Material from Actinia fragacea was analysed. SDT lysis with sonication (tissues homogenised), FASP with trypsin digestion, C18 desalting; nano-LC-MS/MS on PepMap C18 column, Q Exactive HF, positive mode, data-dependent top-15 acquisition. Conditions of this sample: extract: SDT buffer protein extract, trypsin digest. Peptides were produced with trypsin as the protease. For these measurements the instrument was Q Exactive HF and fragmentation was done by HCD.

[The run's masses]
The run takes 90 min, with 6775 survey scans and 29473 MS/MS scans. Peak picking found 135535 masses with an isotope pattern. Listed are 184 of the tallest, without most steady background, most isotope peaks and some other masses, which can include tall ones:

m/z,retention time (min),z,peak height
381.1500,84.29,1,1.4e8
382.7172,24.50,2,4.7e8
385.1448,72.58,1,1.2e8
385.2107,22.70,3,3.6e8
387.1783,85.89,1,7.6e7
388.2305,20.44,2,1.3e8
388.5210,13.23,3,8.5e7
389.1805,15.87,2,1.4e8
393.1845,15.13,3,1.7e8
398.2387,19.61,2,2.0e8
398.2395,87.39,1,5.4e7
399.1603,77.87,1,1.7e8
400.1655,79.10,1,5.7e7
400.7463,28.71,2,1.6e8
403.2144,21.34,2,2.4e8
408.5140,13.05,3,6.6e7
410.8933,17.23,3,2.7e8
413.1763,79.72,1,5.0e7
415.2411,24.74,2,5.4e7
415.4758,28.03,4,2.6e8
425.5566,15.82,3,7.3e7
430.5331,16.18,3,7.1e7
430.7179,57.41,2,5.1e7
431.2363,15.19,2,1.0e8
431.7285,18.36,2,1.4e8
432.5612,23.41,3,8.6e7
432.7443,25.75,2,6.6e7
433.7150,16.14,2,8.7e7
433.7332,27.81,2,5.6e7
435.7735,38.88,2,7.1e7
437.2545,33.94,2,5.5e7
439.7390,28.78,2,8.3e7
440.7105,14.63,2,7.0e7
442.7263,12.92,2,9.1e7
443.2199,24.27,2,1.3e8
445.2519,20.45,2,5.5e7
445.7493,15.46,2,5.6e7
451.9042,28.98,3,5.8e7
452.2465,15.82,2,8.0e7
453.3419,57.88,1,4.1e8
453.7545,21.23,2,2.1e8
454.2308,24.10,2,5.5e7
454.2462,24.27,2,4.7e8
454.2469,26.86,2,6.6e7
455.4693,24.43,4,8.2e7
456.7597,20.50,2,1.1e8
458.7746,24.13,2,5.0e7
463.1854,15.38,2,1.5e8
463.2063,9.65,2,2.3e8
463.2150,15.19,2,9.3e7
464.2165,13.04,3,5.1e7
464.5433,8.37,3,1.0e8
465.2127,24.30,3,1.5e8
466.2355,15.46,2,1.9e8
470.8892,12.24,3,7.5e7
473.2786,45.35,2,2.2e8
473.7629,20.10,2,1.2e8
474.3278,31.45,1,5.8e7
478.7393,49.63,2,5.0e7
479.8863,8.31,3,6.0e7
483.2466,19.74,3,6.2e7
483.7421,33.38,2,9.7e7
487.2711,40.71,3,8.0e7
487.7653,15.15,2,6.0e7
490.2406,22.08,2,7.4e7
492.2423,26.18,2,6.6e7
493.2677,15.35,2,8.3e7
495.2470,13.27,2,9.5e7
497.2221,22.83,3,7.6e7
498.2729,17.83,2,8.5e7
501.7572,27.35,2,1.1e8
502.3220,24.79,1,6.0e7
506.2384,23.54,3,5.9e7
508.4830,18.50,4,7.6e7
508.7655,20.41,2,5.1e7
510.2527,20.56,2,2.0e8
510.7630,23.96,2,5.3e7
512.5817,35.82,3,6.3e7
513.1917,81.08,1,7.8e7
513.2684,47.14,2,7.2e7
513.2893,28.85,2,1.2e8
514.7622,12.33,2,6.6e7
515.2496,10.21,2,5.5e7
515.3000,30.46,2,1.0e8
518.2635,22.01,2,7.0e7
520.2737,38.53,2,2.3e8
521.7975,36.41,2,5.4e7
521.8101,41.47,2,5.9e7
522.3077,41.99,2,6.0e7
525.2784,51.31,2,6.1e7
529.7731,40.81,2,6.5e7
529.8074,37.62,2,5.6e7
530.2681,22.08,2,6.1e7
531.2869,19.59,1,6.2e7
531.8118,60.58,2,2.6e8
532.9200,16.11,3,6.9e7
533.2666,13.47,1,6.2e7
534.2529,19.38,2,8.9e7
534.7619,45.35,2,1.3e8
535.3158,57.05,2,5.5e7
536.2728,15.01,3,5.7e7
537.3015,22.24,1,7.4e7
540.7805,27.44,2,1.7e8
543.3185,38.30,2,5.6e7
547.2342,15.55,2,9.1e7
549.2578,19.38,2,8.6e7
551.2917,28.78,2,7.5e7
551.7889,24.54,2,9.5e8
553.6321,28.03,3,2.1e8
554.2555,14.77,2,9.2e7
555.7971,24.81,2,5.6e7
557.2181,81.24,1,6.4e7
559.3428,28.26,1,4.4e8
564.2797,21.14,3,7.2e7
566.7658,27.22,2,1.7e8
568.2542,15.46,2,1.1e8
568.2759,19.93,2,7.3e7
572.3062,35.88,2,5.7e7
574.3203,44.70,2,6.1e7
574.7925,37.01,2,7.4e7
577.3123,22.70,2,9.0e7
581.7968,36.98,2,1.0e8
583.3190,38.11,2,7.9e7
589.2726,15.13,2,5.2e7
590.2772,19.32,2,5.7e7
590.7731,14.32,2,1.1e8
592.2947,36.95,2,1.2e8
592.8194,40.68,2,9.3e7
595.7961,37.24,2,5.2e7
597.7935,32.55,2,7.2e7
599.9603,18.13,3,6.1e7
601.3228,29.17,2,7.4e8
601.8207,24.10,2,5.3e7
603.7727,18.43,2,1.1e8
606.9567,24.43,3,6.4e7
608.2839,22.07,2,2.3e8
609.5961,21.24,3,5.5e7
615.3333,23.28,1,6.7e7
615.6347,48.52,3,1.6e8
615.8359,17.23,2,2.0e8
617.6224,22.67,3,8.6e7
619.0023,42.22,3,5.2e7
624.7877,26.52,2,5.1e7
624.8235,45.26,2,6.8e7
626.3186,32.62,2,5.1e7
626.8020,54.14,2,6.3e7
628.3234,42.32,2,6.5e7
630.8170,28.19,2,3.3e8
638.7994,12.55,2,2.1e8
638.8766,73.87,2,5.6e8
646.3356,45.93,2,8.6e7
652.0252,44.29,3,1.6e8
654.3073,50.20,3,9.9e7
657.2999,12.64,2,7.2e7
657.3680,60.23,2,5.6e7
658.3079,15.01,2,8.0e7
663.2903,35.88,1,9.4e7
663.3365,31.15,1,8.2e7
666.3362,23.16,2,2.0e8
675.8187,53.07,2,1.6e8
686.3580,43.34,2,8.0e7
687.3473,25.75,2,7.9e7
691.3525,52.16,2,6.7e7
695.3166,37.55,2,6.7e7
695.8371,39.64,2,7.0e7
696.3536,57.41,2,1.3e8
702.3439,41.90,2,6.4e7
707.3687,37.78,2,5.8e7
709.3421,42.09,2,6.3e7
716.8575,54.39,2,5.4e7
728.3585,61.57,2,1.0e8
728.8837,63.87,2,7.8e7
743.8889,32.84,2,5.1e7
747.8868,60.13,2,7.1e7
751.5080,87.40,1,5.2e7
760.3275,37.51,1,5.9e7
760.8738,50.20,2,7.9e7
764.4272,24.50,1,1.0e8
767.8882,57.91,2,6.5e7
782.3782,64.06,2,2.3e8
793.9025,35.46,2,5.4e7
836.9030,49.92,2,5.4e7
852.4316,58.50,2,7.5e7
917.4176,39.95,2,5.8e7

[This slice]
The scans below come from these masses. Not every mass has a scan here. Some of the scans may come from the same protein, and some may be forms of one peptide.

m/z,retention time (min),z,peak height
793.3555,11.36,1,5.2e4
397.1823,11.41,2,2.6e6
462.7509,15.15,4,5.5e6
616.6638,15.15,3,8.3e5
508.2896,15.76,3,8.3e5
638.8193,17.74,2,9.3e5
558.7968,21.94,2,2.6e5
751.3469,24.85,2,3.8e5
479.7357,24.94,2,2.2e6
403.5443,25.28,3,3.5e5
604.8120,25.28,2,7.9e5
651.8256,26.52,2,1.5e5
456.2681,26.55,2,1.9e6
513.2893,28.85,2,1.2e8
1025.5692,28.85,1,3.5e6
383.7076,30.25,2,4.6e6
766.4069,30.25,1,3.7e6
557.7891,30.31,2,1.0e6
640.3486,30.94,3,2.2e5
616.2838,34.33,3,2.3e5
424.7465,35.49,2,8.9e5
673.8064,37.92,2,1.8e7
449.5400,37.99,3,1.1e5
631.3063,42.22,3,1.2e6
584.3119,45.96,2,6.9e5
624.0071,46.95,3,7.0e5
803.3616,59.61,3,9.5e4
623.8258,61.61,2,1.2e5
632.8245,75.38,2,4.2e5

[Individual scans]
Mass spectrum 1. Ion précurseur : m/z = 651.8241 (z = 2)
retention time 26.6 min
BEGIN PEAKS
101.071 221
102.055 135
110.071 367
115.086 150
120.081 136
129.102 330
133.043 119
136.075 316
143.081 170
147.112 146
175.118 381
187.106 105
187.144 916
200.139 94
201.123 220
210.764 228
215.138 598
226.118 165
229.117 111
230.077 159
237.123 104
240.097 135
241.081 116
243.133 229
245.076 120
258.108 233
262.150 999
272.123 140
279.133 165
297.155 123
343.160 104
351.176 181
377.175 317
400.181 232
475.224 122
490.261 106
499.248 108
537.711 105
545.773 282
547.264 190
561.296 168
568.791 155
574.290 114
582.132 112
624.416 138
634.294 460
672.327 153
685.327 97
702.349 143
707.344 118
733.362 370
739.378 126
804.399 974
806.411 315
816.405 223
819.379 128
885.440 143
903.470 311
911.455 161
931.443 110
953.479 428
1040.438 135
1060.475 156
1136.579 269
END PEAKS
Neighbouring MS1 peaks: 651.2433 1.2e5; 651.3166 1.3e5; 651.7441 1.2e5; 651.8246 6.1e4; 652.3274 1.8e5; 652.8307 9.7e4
Possible peptides:
  AAEQVAVSPSMGR [high, 99%]
Source protein: Caldesmon-like isoform X1 (LOC116296751, A0A6P8I7L5, Actinia tenebrosa)
Peak annotations: 175.118 y1; 547.264 y5; 634.294 y6; 733.362 y7; 804.399 y8; 903.470 y9; 143.081 b2; 272.123 b3; 400.181 b4; 499.248 b5; 115.086 a2; 101.071 imm. Q; 102.055 imm. E

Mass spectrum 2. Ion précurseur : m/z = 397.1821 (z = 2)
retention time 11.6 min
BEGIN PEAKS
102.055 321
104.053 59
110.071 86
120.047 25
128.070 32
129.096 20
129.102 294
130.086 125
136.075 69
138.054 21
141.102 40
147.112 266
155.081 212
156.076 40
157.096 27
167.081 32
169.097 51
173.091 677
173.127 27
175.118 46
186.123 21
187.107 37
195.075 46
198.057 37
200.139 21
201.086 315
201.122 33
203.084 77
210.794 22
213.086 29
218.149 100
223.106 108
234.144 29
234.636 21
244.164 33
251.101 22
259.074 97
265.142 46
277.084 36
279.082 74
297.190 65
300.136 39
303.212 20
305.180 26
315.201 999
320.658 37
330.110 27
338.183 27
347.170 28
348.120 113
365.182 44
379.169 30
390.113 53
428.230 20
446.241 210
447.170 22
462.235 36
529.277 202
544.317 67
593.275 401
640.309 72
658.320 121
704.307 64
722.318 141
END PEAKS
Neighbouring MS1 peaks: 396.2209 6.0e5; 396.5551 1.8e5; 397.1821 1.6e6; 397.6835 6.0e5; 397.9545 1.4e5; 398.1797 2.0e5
Possible peptides:
  AEM(ox)MPAK [high, 99%]
Source protein: Microtubule-associated protein futsch-like (LOC116298974, A0A6P8ICI1, Actinia tenebrosa)
Peak annotations: 147.112 y1; 218.149 y2; 315.201 y3; 446.241 y4; 593.275 y5; 722.318 y6; 201.086 b2; 348.120 b3; 129.102 y1-H2O; 130.086 y1-NH3; 200.139 y2-H2O; 201.122 y2-NH3; 297.190 y3-H2O; 428.230 y4-H2O; 529.277 y5-CH4SO; 658.320 y6-CH4SO; 704.307 y6-H2O; 330.110 b3-H2O; 173.091 a2; 365.182 parent-CH4SO^2; 141.102 PA-CO internal; 169.097 PA internal; 259.074 EM(ox)-H2O internal; 277.084 EM(ox) internal; 279.082 M(ox)M internal; 300.136 MPA internal; 447.170 M(ox)MPA internal; 102.055 imm. E; 104.053 imm. M

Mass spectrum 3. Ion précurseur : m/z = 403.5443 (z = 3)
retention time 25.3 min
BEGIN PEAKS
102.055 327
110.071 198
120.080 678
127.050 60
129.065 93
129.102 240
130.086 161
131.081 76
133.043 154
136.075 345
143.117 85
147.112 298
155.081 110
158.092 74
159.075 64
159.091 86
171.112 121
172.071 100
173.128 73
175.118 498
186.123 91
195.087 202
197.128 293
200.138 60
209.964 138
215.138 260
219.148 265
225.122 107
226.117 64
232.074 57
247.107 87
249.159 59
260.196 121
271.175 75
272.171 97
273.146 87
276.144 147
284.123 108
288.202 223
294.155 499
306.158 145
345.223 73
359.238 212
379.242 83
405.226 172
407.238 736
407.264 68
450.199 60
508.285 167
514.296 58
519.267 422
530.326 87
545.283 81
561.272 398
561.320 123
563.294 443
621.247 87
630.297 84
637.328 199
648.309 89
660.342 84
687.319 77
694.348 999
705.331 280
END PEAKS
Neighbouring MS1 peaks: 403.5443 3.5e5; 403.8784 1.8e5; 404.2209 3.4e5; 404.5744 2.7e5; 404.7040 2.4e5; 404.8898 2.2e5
Possible peptides:
  HGVLPGEC(cam)ALR [high, 99%]
Source protein: Betaine--homocysteine S-methyltransferase 1-like (LOC116295943, A0A6P8HTN5, Actinia tenebrosa)
Peak annotations: 175.118 y1; 288.202 y2; 359.238 y3; 519.267 y4; 648.309 y5; 705.331 y6; 195.087 b2; 294.155 b3; 407.238 b4; 158.092 y1-NH3; 271.175 y2-NH3; 630.297 y5-H2O; 687.319 y6-H2O; 276.144 b3-H2O; 379.242 a4; 284.123 PGE internal; 102.055 imm. E; 110.071 imm. H; 133.043 imm. C(cam)

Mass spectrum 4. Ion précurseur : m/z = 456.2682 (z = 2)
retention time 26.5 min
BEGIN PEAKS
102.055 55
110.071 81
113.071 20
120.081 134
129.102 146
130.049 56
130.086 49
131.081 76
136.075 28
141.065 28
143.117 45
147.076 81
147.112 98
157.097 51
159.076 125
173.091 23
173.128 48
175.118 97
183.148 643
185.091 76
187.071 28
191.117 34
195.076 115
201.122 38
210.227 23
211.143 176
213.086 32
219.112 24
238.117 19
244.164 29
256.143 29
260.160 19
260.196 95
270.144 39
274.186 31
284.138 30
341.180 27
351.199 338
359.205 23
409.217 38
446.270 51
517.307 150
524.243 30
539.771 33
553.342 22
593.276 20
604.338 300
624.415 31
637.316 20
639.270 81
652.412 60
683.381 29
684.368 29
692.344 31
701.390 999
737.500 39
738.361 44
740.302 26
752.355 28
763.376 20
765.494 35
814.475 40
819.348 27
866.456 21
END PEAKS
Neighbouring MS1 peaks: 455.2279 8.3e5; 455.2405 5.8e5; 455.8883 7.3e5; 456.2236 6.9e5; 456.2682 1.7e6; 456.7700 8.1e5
Possible peptides:
  PLPSAGTLR [high, 99%]
Source protein: Microtubule-associated protein futsch-like (LOC116298974, A0A6P8ICI1, Actinia tenebrosa)
Peak annotations: 175.118 y1; 446.270 y4; 517.307 y5; 604.338 y6; 701.390 y7; 351.199 y7^2; 814.475 y8; 211.143 b2; 683.381 y7-H2O; 684.368 y7-NH3; 183.148 a2; 131.081 SA-CO internal; 141.065 SA-H2O internal; 157.097 PS-CO internal; 159.076 SA internal; 185.091 PS internal

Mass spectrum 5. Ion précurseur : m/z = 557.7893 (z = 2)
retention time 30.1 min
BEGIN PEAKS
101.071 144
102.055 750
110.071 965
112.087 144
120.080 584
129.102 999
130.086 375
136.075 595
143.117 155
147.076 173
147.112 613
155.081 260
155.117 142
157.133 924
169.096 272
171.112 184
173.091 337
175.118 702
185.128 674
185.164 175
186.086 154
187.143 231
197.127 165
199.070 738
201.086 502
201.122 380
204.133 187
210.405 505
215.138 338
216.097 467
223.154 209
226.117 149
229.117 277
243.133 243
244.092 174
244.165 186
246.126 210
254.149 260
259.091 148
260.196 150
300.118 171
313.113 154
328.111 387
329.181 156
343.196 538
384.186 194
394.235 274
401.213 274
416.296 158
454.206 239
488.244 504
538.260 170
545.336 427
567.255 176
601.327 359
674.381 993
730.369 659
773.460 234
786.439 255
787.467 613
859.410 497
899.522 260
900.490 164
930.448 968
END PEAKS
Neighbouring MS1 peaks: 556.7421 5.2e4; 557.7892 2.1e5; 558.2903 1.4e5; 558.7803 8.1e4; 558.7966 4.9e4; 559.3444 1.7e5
Possible peptides:
  ALAEELSPER [high, 99%]
Source protein: Betaine--homocysteine S-methyltransferase 1-like (LOC116295943, A0A6P8HTN5, Actinia tenebrosa)
Peak annotations: 175.118 y1; 401.213 y3; 488.244 y4; 601.327 y5; 730.369 y6; 859.410 y7; 930.448 y8; 185.128 b2; 384.186 y3-NH3; 157.133 a2; 102.055 imm. E; 112.087 imm. R-NH3

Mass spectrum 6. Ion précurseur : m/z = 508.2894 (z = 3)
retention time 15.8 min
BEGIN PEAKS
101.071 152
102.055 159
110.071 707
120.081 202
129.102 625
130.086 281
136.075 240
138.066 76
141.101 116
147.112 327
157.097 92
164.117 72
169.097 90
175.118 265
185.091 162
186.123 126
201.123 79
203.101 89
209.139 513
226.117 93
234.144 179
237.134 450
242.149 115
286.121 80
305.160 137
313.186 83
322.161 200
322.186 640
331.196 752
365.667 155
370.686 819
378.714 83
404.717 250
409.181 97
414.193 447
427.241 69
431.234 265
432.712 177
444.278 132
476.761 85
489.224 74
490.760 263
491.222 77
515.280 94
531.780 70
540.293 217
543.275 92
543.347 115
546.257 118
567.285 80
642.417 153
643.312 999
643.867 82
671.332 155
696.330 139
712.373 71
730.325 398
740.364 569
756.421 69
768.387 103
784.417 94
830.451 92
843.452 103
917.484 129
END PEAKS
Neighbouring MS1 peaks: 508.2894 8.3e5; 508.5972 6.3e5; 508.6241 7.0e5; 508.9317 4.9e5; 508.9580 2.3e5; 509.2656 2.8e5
Possible peptides:
  HVTTQEK(cam)VVLPSK [fairly high, 90%]
Source protein: Microtubule-associated protein futsch-like (LOC116298974, A0A6P8ICI1, Actinia tenebrosa)
Peak annotations: 147.112 y1; 234.144 y2; 331.196 y3; 444.278 y4; 543.347 y5; 642.417 y6; 643.867 y11^2; 237.134 b2; 567.285 b5; 696.330 b6; 490.760 b8^2; 540.293 b9^2; 129.102 y1-H2O; 130.086 y1-NH3; 313.186 y3-H2O; 157.097 y3-H2O^2; 432.712 b7-NH3^2; 531.780 b9-NH3^2; 209.139 a2; 101.071 imm. Q; 102.055 imm. E; 110.071 imm. H

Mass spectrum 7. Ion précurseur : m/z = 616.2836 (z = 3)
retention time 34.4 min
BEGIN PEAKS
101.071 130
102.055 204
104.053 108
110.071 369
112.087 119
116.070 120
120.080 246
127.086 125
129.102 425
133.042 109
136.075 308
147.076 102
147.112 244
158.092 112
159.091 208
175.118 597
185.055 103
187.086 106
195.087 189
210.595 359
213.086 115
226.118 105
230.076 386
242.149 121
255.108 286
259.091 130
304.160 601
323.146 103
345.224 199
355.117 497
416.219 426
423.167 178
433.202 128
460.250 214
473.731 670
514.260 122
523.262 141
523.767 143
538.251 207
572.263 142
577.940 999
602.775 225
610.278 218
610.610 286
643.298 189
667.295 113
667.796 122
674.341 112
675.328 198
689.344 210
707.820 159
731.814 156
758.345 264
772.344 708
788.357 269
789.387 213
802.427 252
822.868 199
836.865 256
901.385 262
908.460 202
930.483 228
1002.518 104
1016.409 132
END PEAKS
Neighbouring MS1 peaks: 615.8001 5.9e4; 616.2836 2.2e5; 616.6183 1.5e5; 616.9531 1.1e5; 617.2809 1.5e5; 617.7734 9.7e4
Possible peptides:
  DRLEEEEDRLEEER [high, 99%]
Source protein: Caldesmon-like isoform X1 (LOC116296751, A0A6P8I7L5, Actinia tenebrosa)
Peak annotations: 175.118 y1; 304.160 y2; 433.202 y3; 675.328 y5; 416.219 y6^2; 473.731 y7^2; 538.251 y8^2; 602.775 y9^2; 667.295 y10^2; 731.814 y11^2; 788.357 y12^2; 577.940 y13^3; 514.260 b4; 643.298 b5; 772.344 b6; 901.385 b7; 1016.409 b8; 707.820 b11^2; 836.865 b13^2; 158.092 y1-NH3; 255.108 b2-NH3; 610.278 parent-H2O^3; 610.610 parent-NH3^3; 259.091 EE internal; 102.055 imm. E; 112.087 imm. R-NH3; 667.796 y10^2 iso1

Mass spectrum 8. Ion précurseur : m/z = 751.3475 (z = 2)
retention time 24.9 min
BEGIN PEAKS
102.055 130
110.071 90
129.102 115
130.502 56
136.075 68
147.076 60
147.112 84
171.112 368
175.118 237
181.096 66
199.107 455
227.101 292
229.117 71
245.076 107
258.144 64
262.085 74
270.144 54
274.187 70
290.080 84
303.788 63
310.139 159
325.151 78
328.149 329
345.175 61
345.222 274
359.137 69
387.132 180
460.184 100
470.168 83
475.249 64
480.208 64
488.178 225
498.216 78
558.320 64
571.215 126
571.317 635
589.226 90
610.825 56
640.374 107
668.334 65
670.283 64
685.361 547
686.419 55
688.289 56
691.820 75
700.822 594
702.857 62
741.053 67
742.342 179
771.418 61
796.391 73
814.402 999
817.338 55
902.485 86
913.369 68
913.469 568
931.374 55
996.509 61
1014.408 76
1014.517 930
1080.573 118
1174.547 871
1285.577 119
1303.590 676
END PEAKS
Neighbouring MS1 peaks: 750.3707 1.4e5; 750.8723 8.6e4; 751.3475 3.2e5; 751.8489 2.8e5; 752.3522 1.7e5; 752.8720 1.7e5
Possible peptides:
  TPEC(cam)TVENPEAVR [high, 99%]
Source protein: Betaine--homocysteine S-methyltransferase 1-like (LOC116295943, A0A6P8HTN5, Actinia tenebrosa)
Peak annotations: 175.118 y1; 274.187 y2; 345.222 y3; 571.317 y5; 685.361 y6; 814.402 y7; 913.469 y8; 1014.517 y9; 1174.547 y10; 1303.590 y11; 700.822 y12^2; 199.107 b2; 328.149 b3; 488.178 b4; 589.226 b5; 688.289 b6; 817.338 b7; 931.374 b8; 668.334 y6-NH3; 796.391 y7-H2O; 996.509 y9-H2O; 1285.577 y11-H2O; 691.820 y12-H2O^2; 181.096 b2-H2O; 310.139 b3-H2O; 470.168 b4-H2O; 571.215 b5-H2O; 670.283 b6-H2O; 913.369 b8-H2O; 171.112 a2; 460.184 a4; 742.342 parent-H2O^2; 227.101 PE internal; 229.117 VE internal; 262.085 C(cam)T internal; 290.080 EC(cam) internal; 387.132 PEC(cam) internal; 102.055 imm. E

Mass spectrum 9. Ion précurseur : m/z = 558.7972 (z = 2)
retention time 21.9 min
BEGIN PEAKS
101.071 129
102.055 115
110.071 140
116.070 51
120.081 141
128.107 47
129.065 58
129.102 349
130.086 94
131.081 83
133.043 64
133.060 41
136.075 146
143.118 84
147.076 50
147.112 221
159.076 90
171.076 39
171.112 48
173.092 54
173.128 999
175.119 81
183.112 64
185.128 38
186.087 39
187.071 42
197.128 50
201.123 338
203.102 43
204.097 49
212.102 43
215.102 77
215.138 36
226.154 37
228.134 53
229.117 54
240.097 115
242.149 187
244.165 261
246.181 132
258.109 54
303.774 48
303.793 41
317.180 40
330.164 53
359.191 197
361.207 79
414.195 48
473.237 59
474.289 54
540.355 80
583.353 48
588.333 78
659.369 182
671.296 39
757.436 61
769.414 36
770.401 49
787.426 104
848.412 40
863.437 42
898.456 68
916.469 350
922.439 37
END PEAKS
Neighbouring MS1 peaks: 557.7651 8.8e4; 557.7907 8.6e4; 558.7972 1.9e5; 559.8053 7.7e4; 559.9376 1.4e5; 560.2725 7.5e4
Possible peptides:
  TVEQANLDVK [high, 99%]
Source protein: Titin-like isoform X8 (LOC116288075, A0A6P8H5C3, Actinia tenebrosa)
Peak annotations: 147.112 y1; 246.181 y2; 361.207 y3; 474.289 y4; 588.333 y5; 659.369 y6; 787.426 y7; 916.469 y8; 201.123 b2; 330.164 b3; 129.102 y1-H2O; 130.086 y1-NH3; 769.414 y7-H2O; 770.401 y7-NH3; 898.456 y8-H2O; 183.112 b2-H2O; 173.128 a2; 186.087 AN internal; 215.102 DV internal; 228.134 NL internal; 229.117 VE internal; 240.097 EQ-H2O internal; 258.109 EQ internal; 414.195 ANLD internal; 101.071 imm. Q; 102.055 imm. E

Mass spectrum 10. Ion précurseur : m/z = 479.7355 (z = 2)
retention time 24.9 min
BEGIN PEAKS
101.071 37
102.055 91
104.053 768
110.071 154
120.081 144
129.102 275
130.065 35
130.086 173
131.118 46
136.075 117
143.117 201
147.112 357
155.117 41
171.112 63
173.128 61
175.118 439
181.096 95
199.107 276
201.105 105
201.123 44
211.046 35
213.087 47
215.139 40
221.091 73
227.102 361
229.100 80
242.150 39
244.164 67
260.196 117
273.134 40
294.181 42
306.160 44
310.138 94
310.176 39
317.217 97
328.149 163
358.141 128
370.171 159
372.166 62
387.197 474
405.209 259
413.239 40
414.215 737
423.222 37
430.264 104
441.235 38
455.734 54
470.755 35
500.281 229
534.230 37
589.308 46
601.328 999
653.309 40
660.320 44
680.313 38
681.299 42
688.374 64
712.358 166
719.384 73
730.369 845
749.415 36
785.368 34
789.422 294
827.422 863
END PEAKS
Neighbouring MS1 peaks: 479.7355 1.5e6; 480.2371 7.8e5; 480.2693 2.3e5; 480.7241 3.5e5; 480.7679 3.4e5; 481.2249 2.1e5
Possible peptides:
  MPETLPDR [high, 99%]
Source protein: Microtubule-associated protein futsch-like (LOC116298974, A0A6P8ICI1, Actinia tenebrosa)
Peak annotations: 175.118 y1; 387.197 y3; 500.281 y4; 601.328 y5; 730.369 y6; 827.422 y7; 414.215 y7^2; 229.100 b2; 358.141 b3; 370.171 y3-NH3; 712.358 y6-H2O; 405.209 y7-H2O^2; 201.105 a2; 199.107 PE-CO internal; 213.087 PD internal; 215.139 TL internal; 227.102 PE internal; 310.138 PET-H2O internal; 328.149 PET internal; 441.235 PETL internal; 653.309 PETLPD internal; 102.055 imm. E; 104.053 imm. M

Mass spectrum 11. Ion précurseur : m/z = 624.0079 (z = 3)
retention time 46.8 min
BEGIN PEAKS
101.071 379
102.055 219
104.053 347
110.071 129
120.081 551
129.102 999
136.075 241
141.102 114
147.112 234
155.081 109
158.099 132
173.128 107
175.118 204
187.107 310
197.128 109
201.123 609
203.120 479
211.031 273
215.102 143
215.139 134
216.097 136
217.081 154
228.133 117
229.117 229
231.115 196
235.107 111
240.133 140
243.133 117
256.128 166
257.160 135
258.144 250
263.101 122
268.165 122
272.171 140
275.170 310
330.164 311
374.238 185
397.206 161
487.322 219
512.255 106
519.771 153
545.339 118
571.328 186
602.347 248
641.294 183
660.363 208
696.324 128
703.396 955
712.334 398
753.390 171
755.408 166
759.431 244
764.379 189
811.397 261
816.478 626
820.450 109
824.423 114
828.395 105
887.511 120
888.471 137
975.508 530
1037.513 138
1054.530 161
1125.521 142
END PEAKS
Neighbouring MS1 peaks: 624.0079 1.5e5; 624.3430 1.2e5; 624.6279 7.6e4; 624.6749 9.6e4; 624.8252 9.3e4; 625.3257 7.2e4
Possible peptides:
  MVKPGIENNAITDLVQK [high, 99%]
Source protein: Proliferation-associated protein 2G4-like (LOC116288113, A0A6P8HDR9, Actinia tenebrosa)
Peak annotations: 147.112 y1; 275.170 y2; 374.238 y3; 487.322 y4; 602.347 y5; 703.396 y6; 816.478 y7; 887.511 y8; 820.450 y15^2; 231.115 b2; 755.408 b7; 1054.530 b10; 129.102 y1-H2O; 257.160 y2-H2O; 258.144 y2-NH3; 1037.513 b10-NH3; 203.120 a2; 268.165 PGI internal; 330.164 ITD internal; 397.206 PGIE internal; 101.071 imm. Q; 102.055 imm. E; 104.053 imm. M

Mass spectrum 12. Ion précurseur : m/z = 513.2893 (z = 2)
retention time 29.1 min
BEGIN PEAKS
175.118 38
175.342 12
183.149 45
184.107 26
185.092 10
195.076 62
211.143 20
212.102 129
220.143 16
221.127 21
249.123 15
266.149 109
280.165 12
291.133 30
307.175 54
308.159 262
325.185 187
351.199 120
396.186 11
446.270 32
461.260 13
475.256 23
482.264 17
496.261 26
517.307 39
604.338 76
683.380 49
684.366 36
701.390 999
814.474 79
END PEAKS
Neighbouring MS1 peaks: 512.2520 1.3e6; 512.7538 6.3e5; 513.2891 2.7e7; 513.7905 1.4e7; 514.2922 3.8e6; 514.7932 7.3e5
Compared with scan 4, this peptide measures about 114.04 Da heavier. Shared peaks include that scan's y1, y4, y5, y6, y7, y7^2 and y8. Moved by the same mass: that scan's b2 to 325.185 (b3 here).
Possible peptides:
  NPLPSAGTLR [high, 99%]
Source protein: Microtubule-associated protein futsch-like (LOC116298974, A0A6P8ICI1, Actinia tenebrosa)
Peak annotations: 175.118 y1; 446.270 y4; 517.307 y5; 604.338 y6; 701.390 y7; 351.199 y7^2; 814.474 y8; 212.102 b2; 325.185 b3; 683.380 y7-H2O; 684.366 y7-NH3; 195.076 b2-NH3; 307.175 b3-H2O; 308.159 b3-NH3; 184.107 a2; 183.149 PL-CO internal; 185.092 PS internal; 211.143 PL internal

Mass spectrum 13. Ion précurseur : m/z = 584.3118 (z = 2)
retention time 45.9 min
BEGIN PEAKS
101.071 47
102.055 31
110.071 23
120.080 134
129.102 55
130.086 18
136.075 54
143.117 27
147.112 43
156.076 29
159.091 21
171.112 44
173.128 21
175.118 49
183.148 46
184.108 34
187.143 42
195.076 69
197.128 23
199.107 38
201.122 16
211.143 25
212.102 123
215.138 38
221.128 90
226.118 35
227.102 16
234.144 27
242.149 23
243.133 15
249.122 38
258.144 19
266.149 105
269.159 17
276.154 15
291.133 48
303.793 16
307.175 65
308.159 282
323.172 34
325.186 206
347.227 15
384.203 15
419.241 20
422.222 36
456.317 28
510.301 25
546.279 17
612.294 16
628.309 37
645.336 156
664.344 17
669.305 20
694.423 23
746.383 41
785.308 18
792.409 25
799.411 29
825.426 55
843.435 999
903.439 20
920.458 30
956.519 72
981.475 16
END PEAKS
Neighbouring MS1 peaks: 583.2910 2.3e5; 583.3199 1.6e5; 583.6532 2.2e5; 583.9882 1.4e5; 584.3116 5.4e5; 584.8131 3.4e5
Possible peptides:
  NPLPTPQ(deam)MLR [fairly high, 95%]
Source protein: Microtubule-associated protein futsch-like (LOC116298974, A0A6P8ICI1, Actinia tenebrosa)
Peak annotations: 175.118 y1; 419.241 y3; 645.336 y5; 323.172 y5^2; 746.383 y6; 843.435 y7; 422.222 y7^2; 956.519 y8; 212.102 b2; 325.186 b3; 628.309 y5-NH3; 825.426 y7-H2O; 195.076 b2-NH3; 307.175 b3-H2O; 308.159 b3-NH3; 184.108 a2; 171.112 PT-CO internal; 183.148 PL-CO internal; 199.107 PT internal; 211.143 PL internal; 227.102 PQ(deam) internal

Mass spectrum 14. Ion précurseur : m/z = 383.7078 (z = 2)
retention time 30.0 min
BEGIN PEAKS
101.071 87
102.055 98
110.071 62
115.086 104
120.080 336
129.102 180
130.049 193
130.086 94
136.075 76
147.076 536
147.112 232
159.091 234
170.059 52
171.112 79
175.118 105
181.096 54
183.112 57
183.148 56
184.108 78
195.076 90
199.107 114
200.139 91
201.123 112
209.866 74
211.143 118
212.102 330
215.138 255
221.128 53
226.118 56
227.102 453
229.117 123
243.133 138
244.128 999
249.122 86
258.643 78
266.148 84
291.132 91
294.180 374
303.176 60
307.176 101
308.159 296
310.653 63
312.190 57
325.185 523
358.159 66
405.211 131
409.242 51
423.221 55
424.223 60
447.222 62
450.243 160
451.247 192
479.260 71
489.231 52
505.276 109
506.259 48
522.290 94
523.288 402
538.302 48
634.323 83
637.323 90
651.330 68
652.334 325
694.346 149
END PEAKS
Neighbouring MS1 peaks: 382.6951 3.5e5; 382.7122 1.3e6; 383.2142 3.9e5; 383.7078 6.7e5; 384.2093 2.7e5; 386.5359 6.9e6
Against scan 13, the neutral mass is about 401.21 Da lighter. The peaks in common include that scan's b2 and b3. Shifted by that mass: that scan's y5 to 244.128 (y2 here).
Possible peptides:
  NPLPTPQ [fairly high, 90%]
Source protein: Microtubule-associated protein futsch-like (LOC116298974, A0A6P8ICI1, Actinia tenebrosa)
Peak annotations: 147.076 y1; 244.128 y2; 212.102 b2; 325.185 b3; 523.288 b5; 130.049 y1-NH3; 226.118 y2-H2O; 227.102 y2-NH3; 195.076 b2-NH3; 307.176 b3-H2O; 308.159 b3-NH3; 405.211 b4-NH3; 505.276 b5-H2O; 506.259 b5-NH3; 184.108 a2; 171.112 PT-CO internal; 181.096 PT-H2O internal; 183.148 PL-CO internal; 199.107 PT internal; 211.143 PL internal; 294.180 LPT-H2O internal; 312.190 LPT internal; 409.242 PLPT internal; 101.071 imm. Q

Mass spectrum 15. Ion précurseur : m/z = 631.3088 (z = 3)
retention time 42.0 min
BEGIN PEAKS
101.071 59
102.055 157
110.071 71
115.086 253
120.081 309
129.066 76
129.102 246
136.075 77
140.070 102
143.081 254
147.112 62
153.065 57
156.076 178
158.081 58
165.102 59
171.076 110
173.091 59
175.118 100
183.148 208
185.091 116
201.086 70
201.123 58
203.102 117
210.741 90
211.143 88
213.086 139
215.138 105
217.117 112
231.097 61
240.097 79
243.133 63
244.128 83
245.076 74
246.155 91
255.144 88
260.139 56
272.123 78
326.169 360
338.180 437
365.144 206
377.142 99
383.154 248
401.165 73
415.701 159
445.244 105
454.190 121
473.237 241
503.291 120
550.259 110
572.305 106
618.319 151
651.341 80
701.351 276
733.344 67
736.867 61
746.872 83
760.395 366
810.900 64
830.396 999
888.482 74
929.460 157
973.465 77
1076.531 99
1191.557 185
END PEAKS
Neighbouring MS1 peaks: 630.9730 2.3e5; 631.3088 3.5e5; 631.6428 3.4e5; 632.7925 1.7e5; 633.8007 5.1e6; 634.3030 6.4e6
Possible peptides:
  AAEQDEVNFKPLPDYR [high, 99%]
Source protein: Uncharacterized protein C1orf198-like isoform X1 (LOC116302825, A0A6P8IMN7, Actinia tenebrosa)
Peak annotations: 175.118 y1; 338.180 y2; 550.259 y4; 760.395 y6; 888.482 y7; 746.872 y12^2; 810.900 y13^2; 143.081 b2; 272.123 b3; 383.154 b4-NH3; 115.086 a2; 244.128 a3; 326.169 LPD internal; 101.071 imm. Q; 102.055 imm. E; 120.081 imm. F; 136.075 imm. Y

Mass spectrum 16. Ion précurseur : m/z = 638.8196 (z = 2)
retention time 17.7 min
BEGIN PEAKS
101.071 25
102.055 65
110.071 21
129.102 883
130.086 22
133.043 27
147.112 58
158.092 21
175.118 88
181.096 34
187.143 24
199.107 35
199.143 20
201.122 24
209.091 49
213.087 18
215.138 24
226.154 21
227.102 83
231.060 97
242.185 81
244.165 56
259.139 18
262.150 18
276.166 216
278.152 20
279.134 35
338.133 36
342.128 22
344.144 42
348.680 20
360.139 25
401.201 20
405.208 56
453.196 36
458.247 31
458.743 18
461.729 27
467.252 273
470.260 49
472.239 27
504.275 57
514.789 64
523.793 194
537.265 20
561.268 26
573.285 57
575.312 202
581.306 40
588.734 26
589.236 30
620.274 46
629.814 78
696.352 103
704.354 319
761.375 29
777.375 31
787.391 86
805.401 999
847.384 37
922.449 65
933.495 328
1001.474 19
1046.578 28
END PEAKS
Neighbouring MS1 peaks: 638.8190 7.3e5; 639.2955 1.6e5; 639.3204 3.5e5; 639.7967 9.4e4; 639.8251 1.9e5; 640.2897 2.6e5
Possible peptides:
  DDIKTEAVETR [high, 99%]
Source protein: Microtubule-associated protein futsch-like (LOC116298974, A0A6P8ICI1, Actinia tenebrosa)
Peak annotations: 175.118 y1; 276.166 y2; 405.208 y3; 504.275 y4; 575.312 y5; 704.354 y6; 805.401 y7; 933.495 y8; 467.252 y8^2; 1046.578 y9; 523.793 y9^2; 581.306 y10^2; 231.060 b2; 344.144 b3; 472.239 b4; 573.285 b5; 1001.474 b9; 158.092 y1-NH3; 259.139 y2-NH3; 787.391 y7-H2O; 458.247 y8-H2O^2; 458.743 y8-NH3^2; 514.789 y9-H2O^2; 629.814 parent-H2O^2; 242.185 IK internal; 401.201 TEAV internal; 102.055 imm. E

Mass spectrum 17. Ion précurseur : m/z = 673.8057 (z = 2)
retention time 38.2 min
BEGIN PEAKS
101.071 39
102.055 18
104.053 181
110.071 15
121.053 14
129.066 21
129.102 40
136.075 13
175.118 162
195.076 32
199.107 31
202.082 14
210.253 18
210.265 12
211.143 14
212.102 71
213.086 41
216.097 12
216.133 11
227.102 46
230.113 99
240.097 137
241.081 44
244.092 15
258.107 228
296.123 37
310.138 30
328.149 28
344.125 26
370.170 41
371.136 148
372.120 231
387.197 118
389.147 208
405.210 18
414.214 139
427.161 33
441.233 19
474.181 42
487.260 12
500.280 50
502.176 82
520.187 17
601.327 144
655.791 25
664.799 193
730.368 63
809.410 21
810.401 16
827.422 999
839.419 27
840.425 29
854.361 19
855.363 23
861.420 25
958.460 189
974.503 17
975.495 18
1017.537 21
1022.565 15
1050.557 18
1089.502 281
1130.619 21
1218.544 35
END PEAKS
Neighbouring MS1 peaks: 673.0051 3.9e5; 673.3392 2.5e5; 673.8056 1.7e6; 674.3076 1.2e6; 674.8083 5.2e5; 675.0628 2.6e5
Compared with scan 10, the neutral mass is about 388.14 Da heavier. Shared peaks include that scan's y1, y3, y4, y5, y6, y7 and y7^2.
Possible peptides:
  QEMMPETLPDR [high, 99%]
Source protein: Microtubule-associated protein futsch-like (LOC116298974, A0A6P8ICI1, Actinia tenebrosa)
Peak annotations: 175.118 y1; 387.197 y3; 500.280 y4; 601.327 y5; 730.368 y6; 827.422 y7; 414.214 y7^2; 958.460 y8; 1089.502 y9; 1218.544 y10; 258.107 b2; 389.147 b3; 520.187 b4; 370.170 y3-NH3; 809.410 y7-H2O; 810.401 y7-NH3; 405.210 y7-H2O^2; 240.097 b2-H2O; 241.081 b2-NH3; 371.136 b3-H2O; 372.120 b3-NH3; 502.176 b4-H2O; 101.071 a1; 230.113 a2; 664.799 parent-H2O^2; 199.107 PE-CO internal; 211.143 LP internal; 213.086 PD internal; 227.102 PE internal; 310.138 PET-H2O internal; 328.149 PET internal; 441.233 PETL internal; 102.055 imm. E; 104.053 imm. M

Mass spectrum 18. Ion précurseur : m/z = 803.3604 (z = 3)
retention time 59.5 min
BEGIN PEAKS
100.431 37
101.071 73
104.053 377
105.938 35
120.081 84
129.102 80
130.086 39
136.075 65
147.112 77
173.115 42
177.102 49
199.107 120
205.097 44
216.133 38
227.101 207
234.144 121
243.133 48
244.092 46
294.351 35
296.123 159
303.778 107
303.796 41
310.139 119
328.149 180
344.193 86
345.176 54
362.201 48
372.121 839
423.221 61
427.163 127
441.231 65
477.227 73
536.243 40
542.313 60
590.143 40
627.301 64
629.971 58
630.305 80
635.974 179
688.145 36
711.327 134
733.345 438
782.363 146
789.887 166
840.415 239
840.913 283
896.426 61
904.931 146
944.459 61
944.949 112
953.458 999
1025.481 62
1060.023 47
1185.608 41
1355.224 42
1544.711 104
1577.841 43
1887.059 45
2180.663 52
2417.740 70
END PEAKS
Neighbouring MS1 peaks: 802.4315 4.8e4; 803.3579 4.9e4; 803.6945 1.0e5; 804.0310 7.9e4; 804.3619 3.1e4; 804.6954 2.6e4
Possible peptides:
  (pyro)-QEMMPETLPDRSEVASFDQSK [high, 99%]
Source protein: Microtubule-associated protein futsch-like (LOC116298974, A0A6P8ICI1, Actinia tenebrosa)
Peak annotations: 147.112 y1; 234.144 y2; 362.201 y3; 477.227 y4; 711.327 y6; 782.363 y7; 627.301 y11^2; 733.345 y13^2; 789.887 y14^2; 840.415 y15^2; 904.931 y16^2; 953.458 y17^2; 372.121 b3; 129.102 y1-H2O; 130.086 y1-NH3; 216.133 y2-H2O; 344.193 y3-H2O; 345.176 y3-NH3; 896.426 y16-NH3^2; 944.459 y17-H2O^2; 944.949 y17-NH3^2; 199.107 PE-CO internal; 227.101 PE internal; 244.092 DQ internal; 310.139 PET-H2O internal; 328.149 PET internal; 441.231 PETL internal; 101.071 imm. Q; 104.053 imm. M; 120.081 imm. F; 840.913 y15^2 iso1

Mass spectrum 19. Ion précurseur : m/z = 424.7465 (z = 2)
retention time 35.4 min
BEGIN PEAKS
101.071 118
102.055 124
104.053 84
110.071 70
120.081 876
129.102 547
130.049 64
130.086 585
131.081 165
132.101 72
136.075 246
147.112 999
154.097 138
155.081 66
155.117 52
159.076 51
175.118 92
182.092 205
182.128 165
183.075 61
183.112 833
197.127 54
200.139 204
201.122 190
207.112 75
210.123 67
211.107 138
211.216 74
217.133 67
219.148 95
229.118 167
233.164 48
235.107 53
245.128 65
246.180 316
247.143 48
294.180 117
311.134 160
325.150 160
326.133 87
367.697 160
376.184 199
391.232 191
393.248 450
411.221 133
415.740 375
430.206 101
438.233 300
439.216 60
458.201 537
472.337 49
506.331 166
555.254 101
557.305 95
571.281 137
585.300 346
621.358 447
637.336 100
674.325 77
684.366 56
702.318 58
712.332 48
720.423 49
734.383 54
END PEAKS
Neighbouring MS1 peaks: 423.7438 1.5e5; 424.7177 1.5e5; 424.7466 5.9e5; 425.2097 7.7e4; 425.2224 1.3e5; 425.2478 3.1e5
Possible peptides:
  QVDIFVK [high, 99%]
Source protein: Betaine--homocysteine S-methyltransferase 1-like (LOC116295943, A0A6P8HTN5, Actinia tenebrosa)
Peak annotations: 147.112 y1; 246.180 y2; 393.248 y3; 506.331 y4; 621.358 y5; 720.423 y6; 129.102 y1-H2O; 130.086 y1-NH3; 210.123 b2-H2O; 211.107 b2-NH3; 325.150 b3-H2O; 326.133 b3-NH3; 438.233 b4-H2O; 439.216 b4-NH3; 585.300 b5-H2O; 684.366 b6-H2O; 101.071 a1; 200.139 a2; 415.740 parent-H2O^2; 201.122 DI-CO internal; 219.148 FV-CO internal; 229.118 DI internal; 247.143 FV internal; 376.184 DIF internal; 120.081 imm. F

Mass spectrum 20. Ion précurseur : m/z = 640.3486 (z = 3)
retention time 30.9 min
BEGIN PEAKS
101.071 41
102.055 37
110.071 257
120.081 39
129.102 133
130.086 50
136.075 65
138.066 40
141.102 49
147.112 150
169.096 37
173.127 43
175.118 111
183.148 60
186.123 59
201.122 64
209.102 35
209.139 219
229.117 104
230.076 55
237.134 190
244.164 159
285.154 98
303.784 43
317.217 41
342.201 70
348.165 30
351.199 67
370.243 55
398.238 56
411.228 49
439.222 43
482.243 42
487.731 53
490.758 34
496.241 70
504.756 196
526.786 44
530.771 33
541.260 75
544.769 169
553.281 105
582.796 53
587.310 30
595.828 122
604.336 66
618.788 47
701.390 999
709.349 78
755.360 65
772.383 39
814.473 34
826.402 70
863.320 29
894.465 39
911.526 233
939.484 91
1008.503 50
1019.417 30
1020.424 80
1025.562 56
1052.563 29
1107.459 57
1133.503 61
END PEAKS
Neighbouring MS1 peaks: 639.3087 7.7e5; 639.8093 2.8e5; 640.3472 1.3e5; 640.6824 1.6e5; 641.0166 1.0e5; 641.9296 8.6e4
Compared with scan 12, this peptide measures about 893.46 Da heavier. The peaks in common include scan 12's y1, y6, y7, y7^2 and y8.
Possible peptides:
  HVETLEK(cam)NPLPSAGTLR [fairly high, 90%]
Source protein: Microtubule-associated protein futsch-like (LOC116298974, A0A6P8ICI1, Actinia tenebrosa)
Peak annotations: 175.118 y1; 604.336 y6; 701.390 y7; 351.199 y7^2; 814.473 y8; 911.526 y9; 1025.562 y10; 237.134 b2; 709.349 b6; 894.465 b7; 1008.503 b8; 504.756 b8^2; 553.281 b9^2; 186.123 y3-H2O^2; 587.310 y6-NH3; 348.165 b3-H2O; 439.222 b7-NH3^2; 496.241 b8-NH3^2; 544.769 b9-NH3^2; 209.139 a2; 201.122 VE-CO internal; 229.117 VE internal; 102.055 imm. E; 110.071 imm. H

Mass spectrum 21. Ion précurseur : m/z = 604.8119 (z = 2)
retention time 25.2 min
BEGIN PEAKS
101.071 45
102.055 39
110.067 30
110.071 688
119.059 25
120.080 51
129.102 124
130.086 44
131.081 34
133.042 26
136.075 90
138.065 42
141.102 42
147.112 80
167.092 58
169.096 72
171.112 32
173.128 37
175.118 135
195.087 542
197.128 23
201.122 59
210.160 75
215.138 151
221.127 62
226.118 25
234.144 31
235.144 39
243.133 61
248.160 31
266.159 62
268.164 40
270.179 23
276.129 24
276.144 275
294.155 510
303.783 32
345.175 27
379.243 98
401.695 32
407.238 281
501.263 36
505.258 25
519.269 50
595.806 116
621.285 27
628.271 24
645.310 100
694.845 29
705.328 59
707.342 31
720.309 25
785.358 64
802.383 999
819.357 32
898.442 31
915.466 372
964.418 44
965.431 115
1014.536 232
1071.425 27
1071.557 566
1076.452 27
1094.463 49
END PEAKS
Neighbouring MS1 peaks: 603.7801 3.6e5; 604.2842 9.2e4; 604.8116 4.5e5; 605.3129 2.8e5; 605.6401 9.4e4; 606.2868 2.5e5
The same neutral mass as scan 3, in a different charge state and at about the same time. Recurring here: that scan's b2, b3, b4, y1, y4 and y6.
Possible peptides:
  HGVLPGEC(cam)ALR [high, 99%]
Source protein: Betaine--homocysteine S-methyltransferase 1-like (LOC116295943, A0A6P8HTN5, Actinia tenebrosa)
Peak annotations: 175.118 y1; 519.269 y4; 705.328 y6; 802.383 y7; 401.695 y7^2; 915.466 y8; 1014.536 y9; 1071.557 y10; 195.087 b2; 294.155 b3; 407.238 b4; 785.358 y7-NH3; 898.442 y8-NH3; 276.144 b3-H2O; 167.092 a2; 266.159 a3; 379.243 a4; 595.806 parent-H2O^2; 268.164 LPG internal; 270.179 GVL internal; 628.271 PGEC(cam)AL internal; 102.055 imm. E; 110.071 imm. H; 133.042 imm. C(cam)

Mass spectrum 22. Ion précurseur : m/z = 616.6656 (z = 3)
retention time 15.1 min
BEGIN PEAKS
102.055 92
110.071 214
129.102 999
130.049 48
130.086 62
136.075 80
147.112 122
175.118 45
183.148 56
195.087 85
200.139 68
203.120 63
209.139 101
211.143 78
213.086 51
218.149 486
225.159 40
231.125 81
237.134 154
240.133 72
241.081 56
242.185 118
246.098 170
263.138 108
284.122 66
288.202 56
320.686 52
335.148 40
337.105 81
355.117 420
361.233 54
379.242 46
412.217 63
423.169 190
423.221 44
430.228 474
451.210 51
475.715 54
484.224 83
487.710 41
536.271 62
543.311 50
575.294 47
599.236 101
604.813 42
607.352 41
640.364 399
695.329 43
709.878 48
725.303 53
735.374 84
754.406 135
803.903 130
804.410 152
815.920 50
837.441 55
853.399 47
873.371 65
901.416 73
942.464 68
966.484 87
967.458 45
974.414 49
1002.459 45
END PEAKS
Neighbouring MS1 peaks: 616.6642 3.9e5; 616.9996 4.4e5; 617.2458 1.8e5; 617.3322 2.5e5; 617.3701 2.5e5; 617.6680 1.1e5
Possible peptides:
  LKHVETEEKNPLPDAK [high, 99%]
Source protein: Microtubule-associated protein futsch-like (LOC116298974, A0A6P8ICI1, Actinia tenebrosa)
Peak annotations: 147.112 y1; 218.149 y2; 430.228 y4; 543.311 y5; 640.364 y6; 320.686 y6^2; 754.406 y7; 735.374 y13^2; 803.903 y14^2; 536.271 y14^3; 242.185 b2; 379.242 b3; 607.352 b5; 837.441 b7; 966.484 b8; 604.813 b10^2; 709.878 b12^2; 815.920 b14^2; 129.102 y1-H2O; 130.086 y1-NH3; 200.139 y2-H2O; 412.217 y4-H2O; 225.159 b2-NH3; 361.233 b3-H2O; 284.122 PDA internal; 423.221 PLPD internal; 102.055 imm. E; 110.071 imm. H; 804.410 y14^2 iso1

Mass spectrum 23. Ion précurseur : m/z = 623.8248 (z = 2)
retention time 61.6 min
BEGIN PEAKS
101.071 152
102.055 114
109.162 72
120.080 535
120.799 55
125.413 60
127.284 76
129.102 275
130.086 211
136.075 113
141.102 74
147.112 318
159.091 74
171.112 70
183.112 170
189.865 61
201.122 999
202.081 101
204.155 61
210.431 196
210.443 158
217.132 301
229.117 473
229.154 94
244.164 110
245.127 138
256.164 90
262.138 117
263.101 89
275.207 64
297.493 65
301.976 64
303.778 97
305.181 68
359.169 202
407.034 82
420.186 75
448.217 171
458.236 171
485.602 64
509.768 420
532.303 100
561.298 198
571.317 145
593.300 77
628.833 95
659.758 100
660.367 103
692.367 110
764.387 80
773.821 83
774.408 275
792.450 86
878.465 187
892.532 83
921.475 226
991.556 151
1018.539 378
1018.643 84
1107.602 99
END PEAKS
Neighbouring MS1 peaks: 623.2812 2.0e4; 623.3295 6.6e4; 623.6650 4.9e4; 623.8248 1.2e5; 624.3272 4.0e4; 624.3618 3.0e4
Possible peptides:
  VEPFNVLWDK [high, 99%]
Source protein: Proliferation-associated protein 2G4-like (LOC116288113, A0A6P8HDR9, Actinia tenebrosa)
Peak annotations: 147.112 y1; 262.138 y2; 448.217 y3; 561.298 y4; 660.367 y5; 774.408 y6; 921.475 y7; 1018.539 y8; 509.768 y8^2; 229.117 b2; 129.102 y1-H2O; 130.086 y1-NH3; 201.122 a2; 217.132 PF-CO internal; 245.127 PF internal; 359.169 PFN internal; 458.236 PFNV internal; 571.317 PFNVL internal; 102.055 imm. E; 120.080 imm. F; 159.091 imm. W

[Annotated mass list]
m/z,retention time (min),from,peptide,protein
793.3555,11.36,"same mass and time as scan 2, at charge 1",AEM(ox)MPAK,Microtubule-associated protein futsch-like (A0A6P8ICI1)
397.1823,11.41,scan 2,AEM(ox)MPAK,Microtubule-associated protein futsch-like (A0A6P8ICI1)
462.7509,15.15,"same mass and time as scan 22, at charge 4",LKHVETEEKNPLPDAK,Microtubule-associated protein futsch-like (A0A6P8ICI1)
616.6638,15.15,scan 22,LKHVETEEKNPLPDAK,Microtubule-associated protein futsch-like (A0A6P8ICI1)
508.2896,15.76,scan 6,HVTTQEK(cam)VVLPSK,Microtubule-associated protein futsch-like (A0A6P8ICI1)
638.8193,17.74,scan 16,DDIKTEAVETR,Microtubule-associated protein futsch-like (A0A6P8ICI1)
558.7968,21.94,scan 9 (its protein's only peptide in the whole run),TVEQANLDVK,Titin-like isoform X8 (A0A6P8H5C3) (rests on one peptide)
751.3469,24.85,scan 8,TPEC(cam)TVENPEAVR,Betaine--homocysteine S-methyltransferase 1-like (A0A6P8HTN5)
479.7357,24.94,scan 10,MPETLPDR,Microtubule-associated protein futsch-like (A0A6P8ICI1)
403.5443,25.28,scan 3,HGVLPGEC(cam)ALR,Betaine--homocysteine S-methyltransferase 1-like (A0A6P8HTN5)
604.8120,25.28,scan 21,HGVLPGEC(cam)ALR,Betaine--homocysteine S-methyltransferase 1-like (A0A6P8HTN5)
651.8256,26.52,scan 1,AAEQVAVSPSMGR,Caldesmon-like isoform X1 (A0A6P8I7L5)
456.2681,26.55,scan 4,PLPSAGTLR,Microtubule-associated protein futsch-like (A0A6P8ICI1)
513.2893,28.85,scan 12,NPLPSAGTLR,Microtubule-associated protein futsch-like (A0A6P8ICI1)
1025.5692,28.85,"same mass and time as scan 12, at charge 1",NPLPSAGTLR,Microtubule-associated protein futsch-like (A0A6P8ICI1)
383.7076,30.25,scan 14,NPLPTPQ,Microtubule-associated protein futsch-like (A0A6P8ICI1)
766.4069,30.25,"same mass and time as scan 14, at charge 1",NPLPTPQ,Microtubule-associated protein futsch-like (A0A6P8ICI1)
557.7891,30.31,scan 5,ALAEELSPER,Betaine--homocysteine S-methyltransferase 1-like (A0A6P8HTN5)
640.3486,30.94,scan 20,HVETLEK(cam)NPLPSAGTLR,Microtubule-associated protein futsch-like (A0A6P8ICI1)
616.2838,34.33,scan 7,DRLEEEEDRLEEER,Caldesmon-like isoform X1 (A0A6P8I7L5)
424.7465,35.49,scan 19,QVDIFVK,Betaine--homocysteine S-methyltransferase 1-like (A0A6P8HTN5)
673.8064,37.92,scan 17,QEMMPETLPDR,Microtubule-associated protein futsch-like (A0A6P8ICI1)
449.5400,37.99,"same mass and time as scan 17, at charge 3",QEMMPETLPDR,Microtubule-associated protein futsch-like (A0A6P8ICI1)
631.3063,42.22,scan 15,AAEQDEVNFKPLPDYR,Uncharacterized protein C1orf198-like isoform X1 (A0A6P8IMN7)
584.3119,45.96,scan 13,NPLPTPQ(deam)MLR,Microtubule-associated protein futsch-like (A0A6P8ICI1)
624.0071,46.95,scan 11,MVKPGIENNAITDLVQK,Proliferation-associated protein 2G4-like (A0A6P8HDR9)
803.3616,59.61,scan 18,(pyro)-QEMMPETLPDRSEVASFDQSK,Microtubule-associated protein futsch-like (A0A6P8ICI1)
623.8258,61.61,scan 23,VEPFNVLWDK,Proliferation-associated protein 2G4-like (A0A6P8HDR9)
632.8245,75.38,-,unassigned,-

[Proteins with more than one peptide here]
- Scans 1 and 7: 2 peptides of Caldesmon-like isoform X1 (LOC116296751, A0A6P8I7L5, Actinia tenebrosa). These scans cover residues 216-228 and 474-487 of its 956 residues.
- Scans 2, 4, 6, 10, 12, 13, 14, 16, 17, 18, 20 and 22: 12 peptides of Microtubule-associated protein futsch-like (LOC116298974, A0A6P8ICI1, Actinia tenebrosa). These scans cover residues 181-197, 214-226, 250-287, 303-313 and 324-339 of its 348 residues.
- Scans 3, 5, 8, 19 and 21: 4 peptides of Betaine--homocysteine S-methyltransferase 1-like (LOC116295943, A0A6P8HTN5, Actinia tenebrosa). These scans cover residues 50-62, 148-154, 198-208 and 313-322 of its 380 residues.
- Scans 11 and 23: 2 peptides of Proliferation-associated protein 2G4-like (LOC116288113, A0A6P8HDR9, Actinia tenebrosa). These scans cover residues 197-213 and 342-351 of its 430 residues.